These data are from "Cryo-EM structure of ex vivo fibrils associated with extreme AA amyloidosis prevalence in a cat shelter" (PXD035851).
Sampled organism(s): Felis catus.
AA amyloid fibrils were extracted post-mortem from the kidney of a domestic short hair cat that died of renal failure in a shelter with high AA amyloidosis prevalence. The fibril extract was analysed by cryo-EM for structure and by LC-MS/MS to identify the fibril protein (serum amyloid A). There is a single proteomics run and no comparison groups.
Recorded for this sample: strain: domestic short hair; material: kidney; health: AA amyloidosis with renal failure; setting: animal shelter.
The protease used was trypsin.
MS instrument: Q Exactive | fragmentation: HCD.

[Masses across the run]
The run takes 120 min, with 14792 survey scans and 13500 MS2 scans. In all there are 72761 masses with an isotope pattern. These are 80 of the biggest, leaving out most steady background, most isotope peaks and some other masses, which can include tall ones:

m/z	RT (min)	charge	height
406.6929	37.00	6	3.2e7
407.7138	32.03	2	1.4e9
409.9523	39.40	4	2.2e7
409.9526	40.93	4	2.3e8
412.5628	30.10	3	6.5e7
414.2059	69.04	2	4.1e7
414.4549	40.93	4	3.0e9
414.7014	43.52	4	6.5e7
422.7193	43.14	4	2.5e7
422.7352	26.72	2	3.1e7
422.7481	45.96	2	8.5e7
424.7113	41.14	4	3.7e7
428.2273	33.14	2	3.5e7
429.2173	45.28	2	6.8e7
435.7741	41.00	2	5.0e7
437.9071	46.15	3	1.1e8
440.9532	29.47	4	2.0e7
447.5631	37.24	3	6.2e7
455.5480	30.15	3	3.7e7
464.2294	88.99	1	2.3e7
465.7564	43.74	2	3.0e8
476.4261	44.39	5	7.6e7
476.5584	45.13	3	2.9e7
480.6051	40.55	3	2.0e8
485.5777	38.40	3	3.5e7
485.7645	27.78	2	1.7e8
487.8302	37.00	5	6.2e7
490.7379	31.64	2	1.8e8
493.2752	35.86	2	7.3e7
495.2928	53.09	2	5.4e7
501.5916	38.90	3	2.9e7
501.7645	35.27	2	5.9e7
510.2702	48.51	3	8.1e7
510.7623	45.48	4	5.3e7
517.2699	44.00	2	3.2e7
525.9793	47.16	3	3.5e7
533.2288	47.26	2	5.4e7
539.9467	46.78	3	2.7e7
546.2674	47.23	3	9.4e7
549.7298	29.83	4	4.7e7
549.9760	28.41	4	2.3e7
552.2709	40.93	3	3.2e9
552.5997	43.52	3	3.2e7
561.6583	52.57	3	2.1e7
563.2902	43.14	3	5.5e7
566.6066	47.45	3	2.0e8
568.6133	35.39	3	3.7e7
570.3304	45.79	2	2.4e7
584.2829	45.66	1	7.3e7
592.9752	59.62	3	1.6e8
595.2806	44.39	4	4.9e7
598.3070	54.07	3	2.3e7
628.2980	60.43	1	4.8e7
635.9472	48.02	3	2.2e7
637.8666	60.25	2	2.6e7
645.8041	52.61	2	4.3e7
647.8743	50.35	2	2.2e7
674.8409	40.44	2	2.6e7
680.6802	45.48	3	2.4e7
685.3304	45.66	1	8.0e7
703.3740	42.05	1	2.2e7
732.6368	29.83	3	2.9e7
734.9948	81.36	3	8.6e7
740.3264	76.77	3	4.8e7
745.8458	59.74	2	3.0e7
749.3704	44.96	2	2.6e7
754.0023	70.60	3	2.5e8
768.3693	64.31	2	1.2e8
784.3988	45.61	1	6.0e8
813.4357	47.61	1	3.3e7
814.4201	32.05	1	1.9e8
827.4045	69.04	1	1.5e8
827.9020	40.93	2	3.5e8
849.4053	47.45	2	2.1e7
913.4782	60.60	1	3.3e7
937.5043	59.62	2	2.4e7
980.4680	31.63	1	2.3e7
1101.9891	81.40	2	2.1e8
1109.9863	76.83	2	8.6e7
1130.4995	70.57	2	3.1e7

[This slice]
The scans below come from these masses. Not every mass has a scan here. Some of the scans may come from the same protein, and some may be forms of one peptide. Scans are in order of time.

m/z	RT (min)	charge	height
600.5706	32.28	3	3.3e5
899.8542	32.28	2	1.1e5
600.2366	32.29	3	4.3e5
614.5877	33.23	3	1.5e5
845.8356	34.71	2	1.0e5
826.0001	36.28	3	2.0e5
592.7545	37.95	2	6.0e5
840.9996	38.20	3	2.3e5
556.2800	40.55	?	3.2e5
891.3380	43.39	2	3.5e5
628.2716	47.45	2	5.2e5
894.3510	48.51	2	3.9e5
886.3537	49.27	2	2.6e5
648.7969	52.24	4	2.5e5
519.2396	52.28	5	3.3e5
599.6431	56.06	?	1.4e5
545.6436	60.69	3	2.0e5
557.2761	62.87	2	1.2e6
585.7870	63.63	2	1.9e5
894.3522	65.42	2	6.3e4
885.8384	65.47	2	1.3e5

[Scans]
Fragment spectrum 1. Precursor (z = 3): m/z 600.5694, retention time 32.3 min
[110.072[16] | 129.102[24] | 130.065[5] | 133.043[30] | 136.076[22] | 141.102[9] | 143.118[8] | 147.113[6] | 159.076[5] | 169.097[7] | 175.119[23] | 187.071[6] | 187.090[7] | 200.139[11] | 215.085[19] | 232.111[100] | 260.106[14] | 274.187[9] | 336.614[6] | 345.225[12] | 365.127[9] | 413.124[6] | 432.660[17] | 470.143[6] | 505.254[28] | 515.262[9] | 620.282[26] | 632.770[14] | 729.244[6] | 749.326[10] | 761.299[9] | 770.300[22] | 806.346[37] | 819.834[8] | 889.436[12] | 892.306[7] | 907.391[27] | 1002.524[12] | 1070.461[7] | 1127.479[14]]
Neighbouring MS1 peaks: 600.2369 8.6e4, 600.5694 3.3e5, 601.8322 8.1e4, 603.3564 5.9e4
Possible sequences:
  C[+57.0215]VC[+57.0215]DHGYTGEDC[+57.0215]AVR via the M+1 peak: 99%
From: Tenascin XB (TNXB, A0ABI7Z0P3)
Assigned peaks: a2 232.111 | y7 806.346 | a1 133.043 | y4 505.254 | y8 907.391 | y5 620.282 | y1 175.119 | y13(2+) 770.300 | immonium Y 136.076 | immonium H 110.072 | b2 260.106 | y11(2+) 632.770 | y10 1127.479 | y3 345.225 | y6 749.326 | y2 274.187 | b6(2+) 365.127 | y13-18(2+) 761.299 | y14(2+) 819.834 | b7 892.306 | y9 1070.461 | internal-C[+57.0215]DHG 470.143 | internal-C[+57.0215]DH 413.124 | b6 729.244 | internal-GE 187.071 | b5(2+) 336.614 | internal-TG 159.076

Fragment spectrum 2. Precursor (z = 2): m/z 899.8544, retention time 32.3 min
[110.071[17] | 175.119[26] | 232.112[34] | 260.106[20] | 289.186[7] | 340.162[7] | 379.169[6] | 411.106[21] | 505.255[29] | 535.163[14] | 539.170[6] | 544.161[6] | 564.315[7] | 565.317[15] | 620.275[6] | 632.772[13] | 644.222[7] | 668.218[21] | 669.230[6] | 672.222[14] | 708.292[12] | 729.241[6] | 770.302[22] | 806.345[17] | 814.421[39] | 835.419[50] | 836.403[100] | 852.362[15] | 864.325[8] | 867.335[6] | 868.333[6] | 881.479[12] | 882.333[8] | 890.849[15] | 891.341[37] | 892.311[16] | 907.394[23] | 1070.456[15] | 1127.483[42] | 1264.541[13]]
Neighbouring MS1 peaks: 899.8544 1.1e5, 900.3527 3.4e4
Possible sequences:
  C[+57.0215]VC[+57.0215]DHGYTGEDC[+57.0215]AVR: 99%
From: Tenascin XB (TNXB, A0ABI7Z0P3)
Assigned peaks: y10 1127.483 | precursor-17(2+) 891.341 | a2 232.112 | y4 505.255 | y1 175.119 | y8 907.394 | y13(2+) 770.302 | b2 260.106 | immonium H 110.071 | y7 806.345 | b7 892.311 | y9 1070.456 | precursor-18(2+) 890.849 | b4 535.163 | b5 672.222 | y11 1264.541 | y11(2+) 632.772 | b6 729.241

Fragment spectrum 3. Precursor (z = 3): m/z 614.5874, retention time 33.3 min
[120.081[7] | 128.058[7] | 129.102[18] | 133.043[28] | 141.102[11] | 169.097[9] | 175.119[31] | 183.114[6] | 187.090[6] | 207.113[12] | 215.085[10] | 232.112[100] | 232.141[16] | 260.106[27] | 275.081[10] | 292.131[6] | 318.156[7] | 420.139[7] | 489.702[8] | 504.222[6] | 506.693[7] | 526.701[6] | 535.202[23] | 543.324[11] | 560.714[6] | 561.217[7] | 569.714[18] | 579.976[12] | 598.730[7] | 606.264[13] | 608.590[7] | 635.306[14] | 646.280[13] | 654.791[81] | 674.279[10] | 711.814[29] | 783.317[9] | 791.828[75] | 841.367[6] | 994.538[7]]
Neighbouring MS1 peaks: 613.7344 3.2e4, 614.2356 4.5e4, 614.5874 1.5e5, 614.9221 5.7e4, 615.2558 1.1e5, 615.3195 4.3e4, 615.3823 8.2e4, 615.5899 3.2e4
Possible sequences:
  C[+57.0215]VC[+57.0215]NPGFAGEDC[+57.0215]GSRR: 99%
From: Tenascin XB (TNXB, A0ABI7Z0P3)
Assigned peaks: a2 232.112 | y12(2+) 654.791 | y14(2+) 791.828 | y1 175.119 | y13(2+) 711.814 | a1 133.043 | b2 260.106 | y5 635.306 | y12-17(2+) 646.280 | y11(2+) 606.264 | internal-C[+57.0215]N 275.081 | y14-17(2+) 783.317 | immonium F 120.081 | precursor-18(3+) 608.590 | b3 420.139 | y5(2+) 318.156 | y15(2+) 841.367 | y9(2+) 504.222

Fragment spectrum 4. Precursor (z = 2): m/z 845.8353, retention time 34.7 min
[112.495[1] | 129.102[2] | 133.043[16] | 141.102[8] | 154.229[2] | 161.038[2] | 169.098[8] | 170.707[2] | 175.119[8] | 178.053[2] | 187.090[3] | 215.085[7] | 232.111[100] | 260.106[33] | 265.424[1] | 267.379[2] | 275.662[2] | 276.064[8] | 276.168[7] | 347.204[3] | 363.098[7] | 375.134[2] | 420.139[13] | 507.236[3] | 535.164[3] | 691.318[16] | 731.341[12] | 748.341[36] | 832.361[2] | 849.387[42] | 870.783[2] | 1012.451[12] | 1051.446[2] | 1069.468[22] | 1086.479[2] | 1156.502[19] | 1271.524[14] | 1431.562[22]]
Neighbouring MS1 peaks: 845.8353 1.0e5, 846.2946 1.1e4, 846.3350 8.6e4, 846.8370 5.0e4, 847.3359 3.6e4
Possible sequences:
  C[+57.0215]VC[+57.0215]DSGYTGPSC[+57.0215]ATR: 99%
From: Tenascin XB (TNXB, A0ABI7Z0P3)
Assigned peaks: a2 232.111 | y8 849.387 | y7 748.341 | b2 260.106 | y13 1431.562 | y10 1069.468 | y11 1156.502 | y6 691.318 | a1 133.043 | y12 1271.524 | b3 420.139 | y9 1012.451 | y1 175.119 | internal-C[+57.0215]D 276.064 | y2 276.168 | internal-C[+57.0215]DS 363.098 | b4 535.164 | y3 347.204 | y4 507.236 | y8-17 832.361 | internal-VC[+57.0215]D 375.134

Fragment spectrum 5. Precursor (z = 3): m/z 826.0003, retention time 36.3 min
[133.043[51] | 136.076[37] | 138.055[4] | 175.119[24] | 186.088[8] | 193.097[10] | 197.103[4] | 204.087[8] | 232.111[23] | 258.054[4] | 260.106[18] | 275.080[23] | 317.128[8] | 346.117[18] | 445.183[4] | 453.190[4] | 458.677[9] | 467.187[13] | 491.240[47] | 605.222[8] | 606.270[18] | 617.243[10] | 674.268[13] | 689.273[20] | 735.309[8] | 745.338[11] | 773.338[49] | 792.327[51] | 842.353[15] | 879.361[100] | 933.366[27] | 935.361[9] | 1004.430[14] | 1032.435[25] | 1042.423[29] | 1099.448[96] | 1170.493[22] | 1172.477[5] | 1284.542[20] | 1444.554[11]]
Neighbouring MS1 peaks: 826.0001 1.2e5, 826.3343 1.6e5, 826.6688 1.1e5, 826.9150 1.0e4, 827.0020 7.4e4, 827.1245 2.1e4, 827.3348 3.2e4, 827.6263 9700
Possible sequences:
  GRC[+57.0215]ENGVC[+57.0215]VC[+57.0215]NAGYSGEDC[+57.0215]GVR: 99%
From: Tenascin XB (TNXB, A0ABI7Z0P3)
Assigned peaks: y8 879.361 | y10 1099.448 | y7 792.327 | immonium C(cam) 133.043 | b7 773.338 | y4 491.240 | immonium Y 136.076 | y9 1042.423 | b8 933.366 | b9 1032.435 | y1 175.119 | internal-VC[+57.0215]-28 232.111 | internal-C[+57.0215]N 275.080 | y11 1170.493 | y12 1284.542 | b12(2+) 689.273 | y5 606.270 | internal-VC[+57.0215] 260.106 | internal-C[+57.0215]NA 346.117 | b6 674.268 | b8(2+) 467.187 | a7 745.338 | y13 1444.554 | b5 617.243 | b8-17(2+) 458.677 | y6 735.309 | internal-NA 186.088 | internal-GVC[+57.0215] 317.128 | b2-17 197.103 | internal-VC[+57.0215]NA 445.183

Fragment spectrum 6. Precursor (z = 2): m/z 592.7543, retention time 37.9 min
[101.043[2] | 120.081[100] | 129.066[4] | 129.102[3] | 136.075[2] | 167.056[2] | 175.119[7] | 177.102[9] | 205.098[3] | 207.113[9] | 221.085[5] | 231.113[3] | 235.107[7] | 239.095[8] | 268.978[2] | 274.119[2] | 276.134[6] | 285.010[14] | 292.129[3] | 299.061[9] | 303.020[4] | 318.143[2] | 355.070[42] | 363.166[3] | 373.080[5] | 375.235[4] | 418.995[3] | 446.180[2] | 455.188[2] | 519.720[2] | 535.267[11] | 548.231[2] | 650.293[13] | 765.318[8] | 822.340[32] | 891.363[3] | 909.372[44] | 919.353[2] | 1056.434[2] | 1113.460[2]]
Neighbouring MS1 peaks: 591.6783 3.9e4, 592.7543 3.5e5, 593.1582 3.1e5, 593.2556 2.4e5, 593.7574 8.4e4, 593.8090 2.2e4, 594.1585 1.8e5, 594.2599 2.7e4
Possible sequences:
  AGFSGDDC[+57.0215]SLR: 99%
From: Tenascin XB (TNXB, A0ABI7Z0P3)
Assigned peaks: immonium F 120.081 | y8 909.372 | y7 822.340 | y5 650.293 | y4 535.267 | internal-FS-28 207.113 | internal-GF-28 177.102 | y6 765.318 | y1 175.119 | internal-FS 235.107 | b3 276.134 | b2 129.066 | y3 375.235 | internal-GF 205.098 | y8-18 891.363 | internal-GFS 292.129 | b4 363.166 | y9-18(2+) 519.720 | y10-18(2+) 548.231 | internal-GFS-18 274.119 | y8-18(2+) 446.180 | y8(2+) 455.188 | y9 1056.434 | y10 1113.460

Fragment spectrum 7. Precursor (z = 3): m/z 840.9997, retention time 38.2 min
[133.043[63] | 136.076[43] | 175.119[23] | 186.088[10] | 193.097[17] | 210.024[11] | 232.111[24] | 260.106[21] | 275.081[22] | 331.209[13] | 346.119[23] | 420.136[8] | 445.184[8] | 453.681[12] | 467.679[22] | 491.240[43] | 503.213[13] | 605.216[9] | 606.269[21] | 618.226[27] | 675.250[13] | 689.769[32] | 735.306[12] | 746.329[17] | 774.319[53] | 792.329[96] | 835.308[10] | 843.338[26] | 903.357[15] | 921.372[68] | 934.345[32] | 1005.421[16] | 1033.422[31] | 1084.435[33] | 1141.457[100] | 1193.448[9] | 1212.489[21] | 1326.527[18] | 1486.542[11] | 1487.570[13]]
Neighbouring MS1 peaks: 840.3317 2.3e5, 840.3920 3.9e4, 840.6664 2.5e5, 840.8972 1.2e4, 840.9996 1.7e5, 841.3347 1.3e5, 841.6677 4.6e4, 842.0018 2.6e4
Possible sequences:
  GRC[+57.0215]EDGVC[+57.0215]VC[+57.0215]NAGYEGEDC[+57.0215]GVR via the M+2 peak: 99%
From: Tenascin XB (TNXB, A0ABI7Z0P3)
Assigned peaks: y10 1141.457 | y7 792.329 | y8 921.372 | immonium C(cam) 133.043 | b7 774.319 | immonium Y 136.076 | y4 491.240 | y9 1084.435 | b8 934.345 | b12(2+) 689.769 | b9 1033.422 | b5 618.226 | internal-VC[+57.0215]-28 232.111 | y1 175.119 | internal-C[+57.0215]NA 346.119 | internal-C[+57.0215]N 275.081 | b8(2+) 467.679 | y5 606.269 | internal-VC[+57.0215] 260.106 | y11 1212.489 | y12 1326.527 | a7 746.329 | a9 1005.421 | y8-18 903.357 | y3 331.209 | b6 675.250 | y6 735.306 | internal-NA 186.088 | b10 1193.448 | internal-VC[+57.0215]NA 445.184 | internal-C[+57.0215]VC[+57.0215] 420.136

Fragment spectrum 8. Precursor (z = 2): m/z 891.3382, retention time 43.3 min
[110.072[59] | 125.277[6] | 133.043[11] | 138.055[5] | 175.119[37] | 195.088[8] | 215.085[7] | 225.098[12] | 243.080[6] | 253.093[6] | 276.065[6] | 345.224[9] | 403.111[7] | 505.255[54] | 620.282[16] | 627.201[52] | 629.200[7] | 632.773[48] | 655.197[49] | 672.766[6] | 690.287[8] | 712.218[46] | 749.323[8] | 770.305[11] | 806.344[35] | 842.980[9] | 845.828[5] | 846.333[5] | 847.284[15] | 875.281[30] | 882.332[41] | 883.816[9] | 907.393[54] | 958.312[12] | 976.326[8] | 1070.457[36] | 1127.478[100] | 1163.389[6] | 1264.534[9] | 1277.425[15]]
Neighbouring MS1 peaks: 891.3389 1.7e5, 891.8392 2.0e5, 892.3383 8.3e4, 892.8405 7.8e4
Against scan 2, this peptide measures about 17.03 Da lighter. Recurring here: scan 2's y4, y7, y8, y9, y10, y11, y11(2+) and y13(2+). Moved by the same mass: scan 2's b2 to 243.080, b5 to 655.197, b6 to 712.218, b7 to 875.281.
Possible sequences:
  C[+39.9949]VC[+57.0215]DHGYTGEDC[+57.0215]AVR: 75%
  something unlisted: 25%
From: Tenascin XB (TNXB, A0ABI7Z0P3), if the peptide is right
Assigned peaks: y10 1127.478 | immonium H 110.072 | y8 907.393 | y4 505.255 | a5 627.201 | b5 655.197 | y11(2+) 632.773 | b6 712.218 | precursor-18(2+) 882.332 | y1 175.119 | y9 1070.457 | y7 806.344 | b7 875.281 | y5 620.282 | b11 1277.425 | a7 847.284 | b8-18 958.312 | internal-DH-28 225.098 | immonium C(cam) 133.043 | y13(2+) 770.305 | y11 1264.534 | y3 345.224 | y6 749.323 | internal-HG 195.088 | b8 976.326 | y12(2+) 690.287 | a2 215.085 | b3 403.111 | internal-DH 253.093 | b2 243.080 | internal-C[+57.0215]D 276.065

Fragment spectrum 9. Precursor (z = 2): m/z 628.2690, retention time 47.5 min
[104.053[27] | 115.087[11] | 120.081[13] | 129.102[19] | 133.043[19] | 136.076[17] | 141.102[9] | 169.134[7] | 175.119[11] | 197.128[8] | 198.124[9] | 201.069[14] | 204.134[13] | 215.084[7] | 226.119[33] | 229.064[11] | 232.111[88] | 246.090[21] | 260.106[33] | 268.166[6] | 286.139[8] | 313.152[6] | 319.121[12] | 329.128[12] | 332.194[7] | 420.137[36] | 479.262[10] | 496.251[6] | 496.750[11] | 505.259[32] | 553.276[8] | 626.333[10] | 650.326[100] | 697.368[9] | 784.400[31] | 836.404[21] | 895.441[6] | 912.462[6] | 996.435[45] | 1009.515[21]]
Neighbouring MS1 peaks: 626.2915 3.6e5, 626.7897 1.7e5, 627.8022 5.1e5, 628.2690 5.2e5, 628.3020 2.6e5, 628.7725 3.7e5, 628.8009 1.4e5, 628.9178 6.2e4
Possible sequences:
  C[+57.0215]VC[+57.0215]WPGYTGR: 99%
From: Tenascin XB (TNXB, A0ABI7Z0P3)
Assigned peaks: y6 650.326 | a2 232.111 | y8 996.435 | b3 420.137 | b2 260.106 | y7 836.404 | a1 133.043 | immonium Y 136.076 | y1 175.119 | y5 553.276 | y4 496.251

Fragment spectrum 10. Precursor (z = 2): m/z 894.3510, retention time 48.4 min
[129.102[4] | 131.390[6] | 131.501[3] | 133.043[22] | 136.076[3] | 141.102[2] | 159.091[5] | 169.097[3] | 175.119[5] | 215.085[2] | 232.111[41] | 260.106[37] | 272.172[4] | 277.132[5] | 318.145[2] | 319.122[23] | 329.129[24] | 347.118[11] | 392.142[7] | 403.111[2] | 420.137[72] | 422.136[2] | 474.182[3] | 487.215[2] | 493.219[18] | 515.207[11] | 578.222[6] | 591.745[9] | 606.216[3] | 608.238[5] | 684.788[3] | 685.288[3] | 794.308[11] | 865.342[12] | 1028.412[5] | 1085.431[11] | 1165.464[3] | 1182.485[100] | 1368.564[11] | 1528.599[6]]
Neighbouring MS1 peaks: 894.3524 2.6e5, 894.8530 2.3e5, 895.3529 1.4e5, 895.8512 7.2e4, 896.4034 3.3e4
Possible sequences:
  C[+57.0215]VC[+57.0215]WPGYAGEDC[+57.0215]GTR: 99%
From: Tenascin XB (TNXB, A0ABI7Z0P3)
Assigned peaks: y11 1182.485 | b3 420.137 | a2 232.111 | b2 260.106 | internal-C[+57.0215]W-28 319.122 | a1 133.043 | y4 493.219 | y8 865.342 | y12 1368.564 | y10 1085.431 | y7 794.308 | internal-C[+57.0215]W 347.118 | y11(2+) 591.745 | a3 392.142 | y13 1528.599 | a4 578.222 | y1 175.119 | y9 1028.412 | immonium W 159.091 | y11-17 1165.464 | y12(2+) iso1 685.288 | b4 606.216 | immonium Y 136.076 | y12(2+) 684.788 | internal-PGY 318.145

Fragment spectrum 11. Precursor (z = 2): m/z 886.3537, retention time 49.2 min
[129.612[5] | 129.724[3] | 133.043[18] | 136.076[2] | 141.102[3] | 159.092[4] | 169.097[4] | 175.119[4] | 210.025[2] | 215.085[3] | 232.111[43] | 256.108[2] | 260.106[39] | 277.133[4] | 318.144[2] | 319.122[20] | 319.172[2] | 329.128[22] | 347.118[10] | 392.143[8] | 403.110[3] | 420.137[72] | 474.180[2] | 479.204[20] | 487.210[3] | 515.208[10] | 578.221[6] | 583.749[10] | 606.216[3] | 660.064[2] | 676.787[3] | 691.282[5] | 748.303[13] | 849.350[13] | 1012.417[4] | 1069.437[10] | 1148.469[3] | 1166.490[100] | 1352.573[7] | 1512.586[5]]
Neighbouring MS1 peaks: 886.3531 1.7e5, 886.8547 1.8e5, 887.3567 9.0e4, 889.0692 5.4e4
Possible sequences:
  C[+57.0215]VC[+57.0215]WPGYTGPDC[+57.0215]GSR: 99%
From: Tenascin XB (TNXB, A0ABI7Z0P3)
Assigned peaks: y11 1166.490 | b3 420.137 | a2 232.111 | b2 260.106 | internal-C[+57.0215]W-28 319.122 | y4 479.204 | a1 133.043 | y7 748.303 | y8 849.350 | y11(2+) 583.749 | internal-C[+57.0215]W 347.118 | y10 1069.437 | a3 392.143 | y12 1352.573 | a4 578.221 | y6 691.282 | y13 1512.586 | immonium W 159.092 | y9 1012.417 | y1 175.119 | y12(2+) 676.787 | y11-18 1148.469 | b4 606.216 | y3 319.172 | immonium Y 136.076 | internal-PGY 318.144

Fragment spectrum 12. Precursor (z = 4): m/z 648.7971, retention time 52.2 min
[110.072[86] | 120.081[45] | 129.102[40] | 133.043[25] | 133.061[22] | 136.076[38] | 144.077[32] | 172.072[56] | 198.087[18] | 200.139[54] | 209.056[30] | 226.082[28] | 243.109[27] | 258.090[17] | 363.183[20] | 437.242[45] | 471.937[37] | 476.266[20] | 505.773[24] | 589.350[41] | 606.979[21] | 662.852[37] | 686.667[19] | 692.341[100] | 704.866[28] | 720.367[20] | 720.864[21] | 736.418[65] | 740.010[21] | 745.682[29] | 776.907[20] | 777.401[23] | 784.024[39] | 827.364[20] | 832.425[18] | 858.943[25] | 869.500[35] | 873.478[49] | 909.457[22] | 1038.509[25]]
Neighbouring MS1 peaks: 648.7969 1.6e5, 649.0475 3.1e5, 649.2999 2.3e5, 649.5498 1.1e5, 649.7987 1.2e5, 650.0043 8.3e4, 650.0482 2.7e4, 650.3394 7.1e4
Possible sequences:
  NGADC[+57.0215]PC[+57.0215]HQLDNLSHHFLIMGR: 99%
From: Secreted frizzled-related protein 1 (SFRP1, A0ABI7XWQ5)
Assigned peaks: y17(3+) 692.341 | immonium H 110.072 | y6 736.418 | b2 172.072 | y7 873.478 | immonium F 120.081 | y7(2+) 437.242 | y5 589.350 | y19(3+) 784.024 | y11(2+) 662.852 | a2 144.077 | y18(3+) 745.682 | b3-17 226.082 | b3 243.109 | immonium C(cam) 133.043 | y8(2+) 505.773 | y12(2+) iso1 720.864 | y13(2+) 776.907 | y4 476.266 | y12(2+) 720.367 | y3 363.183 | y14-17(2+) 832.425 | internal-C[+57.0215]P 258.090

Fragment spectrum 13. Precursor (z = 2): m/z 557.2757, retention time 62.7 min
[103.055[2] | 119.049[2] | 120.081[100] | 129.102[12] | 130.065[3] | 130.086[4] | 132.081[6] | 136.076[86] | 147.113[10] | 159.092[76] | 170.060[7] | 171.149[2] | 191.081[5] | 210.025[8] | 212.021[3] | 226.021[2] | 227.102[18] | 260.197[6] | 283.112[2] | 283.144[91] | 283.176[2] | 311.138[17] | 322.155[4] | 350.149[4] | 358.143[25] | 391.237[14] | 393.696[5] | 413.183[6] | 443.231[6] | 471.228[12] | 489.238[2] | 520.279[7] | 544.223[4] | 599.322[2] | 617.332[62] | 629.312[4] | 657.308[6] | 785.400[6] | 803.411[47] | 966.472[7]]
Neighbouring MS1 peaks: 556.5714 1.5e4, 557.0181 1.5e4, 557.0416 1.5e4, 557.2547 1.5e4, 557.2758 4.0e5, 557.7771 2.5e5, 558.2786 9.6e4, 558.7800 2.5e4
Possible sequences:
  FYWPEMLK: 99%
From: Secreted frizzled-related protein 1 (SFRP1, A0ABI7XWQ5)
Assigned peaks: immonium F 120.081 | a2 283.144 | immonium Y 136.076 | immonium W 159.092 | y5 617.332 | y6 803.411 | internal-PEM 358.143 | internal-PE 227.102 | b2 311.138 | y3 391.237 | internal-PEML 471.228 | y1-18 129.102 | y1 147.113 | y7 966.472 | y4 520.279 | y6-18 785.400 | internal-WPE 413.183 | y2 260.197 | y6-17(2+) 393.696 | internal-WPEM 544.223 | y1-17 130.086 | internal-YW-28 322.155 | internal-YW 350.149 | y5-18 599.322

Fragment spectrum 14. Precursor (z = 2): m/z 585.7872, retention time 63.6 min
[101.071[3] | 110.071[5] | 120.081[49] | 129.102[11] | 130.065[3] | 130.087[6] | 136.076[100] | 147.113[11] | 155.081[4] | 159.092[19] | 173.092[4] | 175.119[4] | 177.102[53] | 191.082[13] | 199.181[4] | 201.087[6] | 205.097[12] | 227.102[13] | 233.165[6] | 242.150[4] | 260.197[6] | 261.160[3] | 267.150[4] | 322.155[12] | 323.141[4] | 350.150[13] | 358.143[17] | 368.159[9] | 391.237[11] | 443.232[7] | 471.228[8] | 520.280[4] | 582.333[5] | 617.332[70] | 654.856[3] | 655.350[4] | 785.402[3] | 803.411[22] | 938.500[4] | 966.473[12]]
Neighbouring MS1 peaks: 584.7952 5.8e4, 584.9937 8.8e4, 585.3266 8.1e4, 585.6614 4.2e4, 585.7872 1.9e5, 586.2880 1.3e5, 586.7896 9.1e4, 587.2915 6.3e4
Relative to scan 13, this peptide measures about 57.02 Da heavier. The peaks in common include that scan's y1, y2, y3, y4, y5, y6 and y7. Moved by the same mass: scan 13's b2 to 368.159 (b3 here).
Possible sequences:
  GFYWPEMLK: 99%
From: Secreted frizzled-related protein 1 (SFRP1, A0ABI7XWQ5)
Assigned peaks: immonium Y 136.076 | y5 617.332 | a2 177.102 | immonium F 120.081 | y6 803.411 | immonium W 159.092 | internal-PEM 358.143 | internal-PE 227.102 | b3-18 350.150 | y7 966.473 | b2 205.097 | y1-18 129.102 | y1 147.113 | y3 391.237 | b3 368.159 | internal-PEML 471.228 | y1-17 130.087 | y2 260.197 | y4 520.280 | y6-18 785.402

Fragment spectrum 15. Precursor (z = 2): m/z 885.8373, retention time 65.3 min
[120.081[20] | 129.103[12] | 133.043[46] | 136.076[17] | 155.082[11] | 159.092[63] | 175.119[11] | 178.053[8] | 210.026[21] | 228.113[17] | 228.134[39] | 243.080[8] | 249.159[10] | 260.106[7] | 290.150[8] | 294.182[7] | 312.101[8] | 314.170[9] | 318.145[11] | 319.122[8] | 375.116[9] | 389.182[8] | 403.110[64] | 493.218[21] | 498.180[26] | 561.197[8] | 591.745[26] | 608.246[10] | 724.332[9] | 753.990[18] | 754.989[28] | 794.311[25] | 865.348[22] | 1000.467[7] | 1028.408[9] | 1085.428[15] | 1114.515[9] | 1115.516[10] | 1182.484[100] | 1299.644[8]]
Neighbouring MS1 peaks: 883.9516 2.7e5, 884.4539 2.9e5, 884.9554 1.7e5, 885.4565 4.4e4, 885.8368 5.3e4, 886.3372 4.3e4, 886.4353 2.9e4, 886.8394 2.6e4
Against scan 10, the neutral mass is about 17.03 Da lighter. Shared peaks include scan 10's y1, y4, y7, y8, y9, y10, y11 and y11(2+). Moved by the same mass: scan 10's b2 to 243.080, b3 to 403.110.
Possible sequences:
  C[+39.9949]VC[+57.0215]WPGYAGEDC[+57.0215]GTR: 75%
  something unlisted: 25%
From: Tenascin XB (TNXB, A0ABI7Z0P3), if the peptide is right
Assigned peaks: y11 1182.484 | b3 403.110 | immonium W 159.092 | immonium C(cam) 133.043 | y11(2+) 591.745 | y7 794.311 | y8 865.348 | y4 493.218 | immonium Y 136.076 | y10 1085.428 | internal-PGY 318.145 | y1 175.119 | internal-PG 155.082 | y5 608.246 | y9 1028.408 | a3 375.116 | internal-PGYA 389.182 | b2 243.080 | internal-VC[+57.0215] 260.106

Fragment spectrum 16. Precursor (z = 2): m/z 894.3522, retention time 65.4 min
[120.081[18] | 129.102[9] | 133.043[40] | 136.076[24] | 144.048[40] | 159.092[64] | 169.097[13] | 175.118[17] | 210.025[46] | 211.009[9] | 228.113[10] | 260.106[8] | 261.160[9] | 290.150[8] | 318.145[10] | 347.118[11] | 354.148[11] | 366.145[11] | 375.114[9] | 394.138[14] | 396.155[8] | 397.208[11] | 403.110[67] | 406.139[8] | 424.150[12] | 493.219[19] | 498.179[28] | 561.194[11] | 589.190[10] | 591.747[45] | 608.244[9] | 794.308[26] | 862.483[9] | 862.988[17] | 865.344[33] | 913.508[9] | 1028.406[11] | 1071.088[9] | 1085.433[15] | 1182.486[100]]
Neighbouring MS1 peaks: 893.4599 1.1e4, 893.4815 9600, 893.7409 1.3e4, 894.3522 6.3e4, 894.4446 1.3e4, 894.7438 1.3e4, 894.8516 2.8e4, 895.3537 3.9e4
The same precursor as scan 10, but 17 min later. Shared peaks include scan 10's y1, y4, y7, y8, y9, y10, y11 and y11(2+).
Possible sequences:
  C[+57.0215]VC[+57.0215]WPGYAGEDC[+57.0215]GTR: 99%
From: Tenascin XB (TNXB, A0ABI7Z0P3)
Assigned peaks: y11 1182.486 | immonium W 159.092 | y11(2+) 591.747 | a1 133.043 | y8 865.344 | y7 794.308 | immonium Y 136.076 | y4 493.219 | y1 175.118 | y10 1085.433 | y9 1028.406 | internal-C[+57.0215]W 347.118 | internal-PGY 318.145 | y5 608.244 | b2 260.106

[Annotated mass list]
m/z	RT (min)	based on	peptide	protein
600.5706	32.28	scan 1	C[+57.0215]VC[+57.0215]DHGYTGEDC[+57.0215]AVR via the M+1 peak	TNXB
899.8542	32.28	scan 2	C[+57.0215]VC[+57.0215]DHGYTGEDC[+57.0215]AVR	TNXB
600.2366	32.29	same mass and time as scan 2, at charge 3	C[+57.0215]VC[+57.0215]DHGYTGEDC[+57.0215]AVR	TNXB
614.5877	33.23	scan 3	C[+57.0215]VC[+57.0215]NPGFAGEDC[+57.0215]GSRR	TNXB
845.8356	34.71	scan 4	C[+57.0215]VC[+57.0215]DSGYTGPSC[+57.0215]ATR	TNXB
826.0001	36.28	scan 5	GRC[+57.0215]ENGVC[+57.0215]VC[+57.0215]NAGYSGEDC[+57.0215]GVR	TNXB
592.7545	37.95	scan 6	AGFSGDDC[+57.0215]SLR	TNXB
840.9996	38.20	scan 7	GRC[+57.0215]EDGVC[+57.0215]VC[+57.0215]NAGYEGEDC[+57.0215]GVR via the M+2 peak	TNXB
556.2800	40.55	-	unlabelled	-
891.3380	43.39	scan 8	C[+39.9949]VC[+57.0215]DHGYTGEDC[+57.0215]AVR (uncertain)	TNXB, if the peptide is right
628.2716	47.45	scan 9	C[+57.0215]VC[+57.0215]WPGYTGR	TNXB
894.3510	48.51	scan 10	C[+57.0215]VC[+57.0215]WPGYAGEDC[+57.0215]GTR	TNXB
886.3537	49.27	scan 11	C[+57.0215]VC[+57.0215]WPGYTGPDC[+57.0215]GSR	TNXB
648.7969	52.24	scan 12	NGADC[+57.0215]PC[+57.0215]HQLDNLSHHFLIMGR	SFRP1
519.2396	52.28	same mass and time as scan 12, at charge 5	NGADC[+57.0215]PC[+57.0215]HQLDNLSHHFLIMGR	SFRP1
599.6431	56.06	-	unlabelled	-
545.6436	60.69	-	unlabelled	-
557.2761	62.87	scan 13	FYWPEMLK	SFRP1
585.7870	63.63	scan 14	GFYWPEMLK	SFRP1
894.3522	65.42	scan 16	C[+57.0215]VC[+57.0215]WPGYAGEDC[+57.0215]GTR	TNXB
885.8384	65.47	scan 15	C[+39.9949]VC[+57.0215]WPGYAGEDC[+57.0215]GTR (uncertain)	TNXB, if the peptide is right

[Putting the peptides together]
- Scans 1, 2, 3, 4, 5, 6, 7, 9, 10, 11 and 16: 9 peptides of Tenascin XB (TNXB, A0ABI7Z0P3). These scans cover residues 236-246, 294-308, 356-370, 418-432, 442-463, 480-489, 511-526, 535-556 and 635-649 of its 3137 residues. Scans 8 and 15 may belong here too.
- Scans 12, 13 and 14: 3 peptides of Secreted frizzled-related protein 1 (SFRP1, A0ABI7XWQ5). These scans cover residues 148-156 and 252-273 of its 314 residues.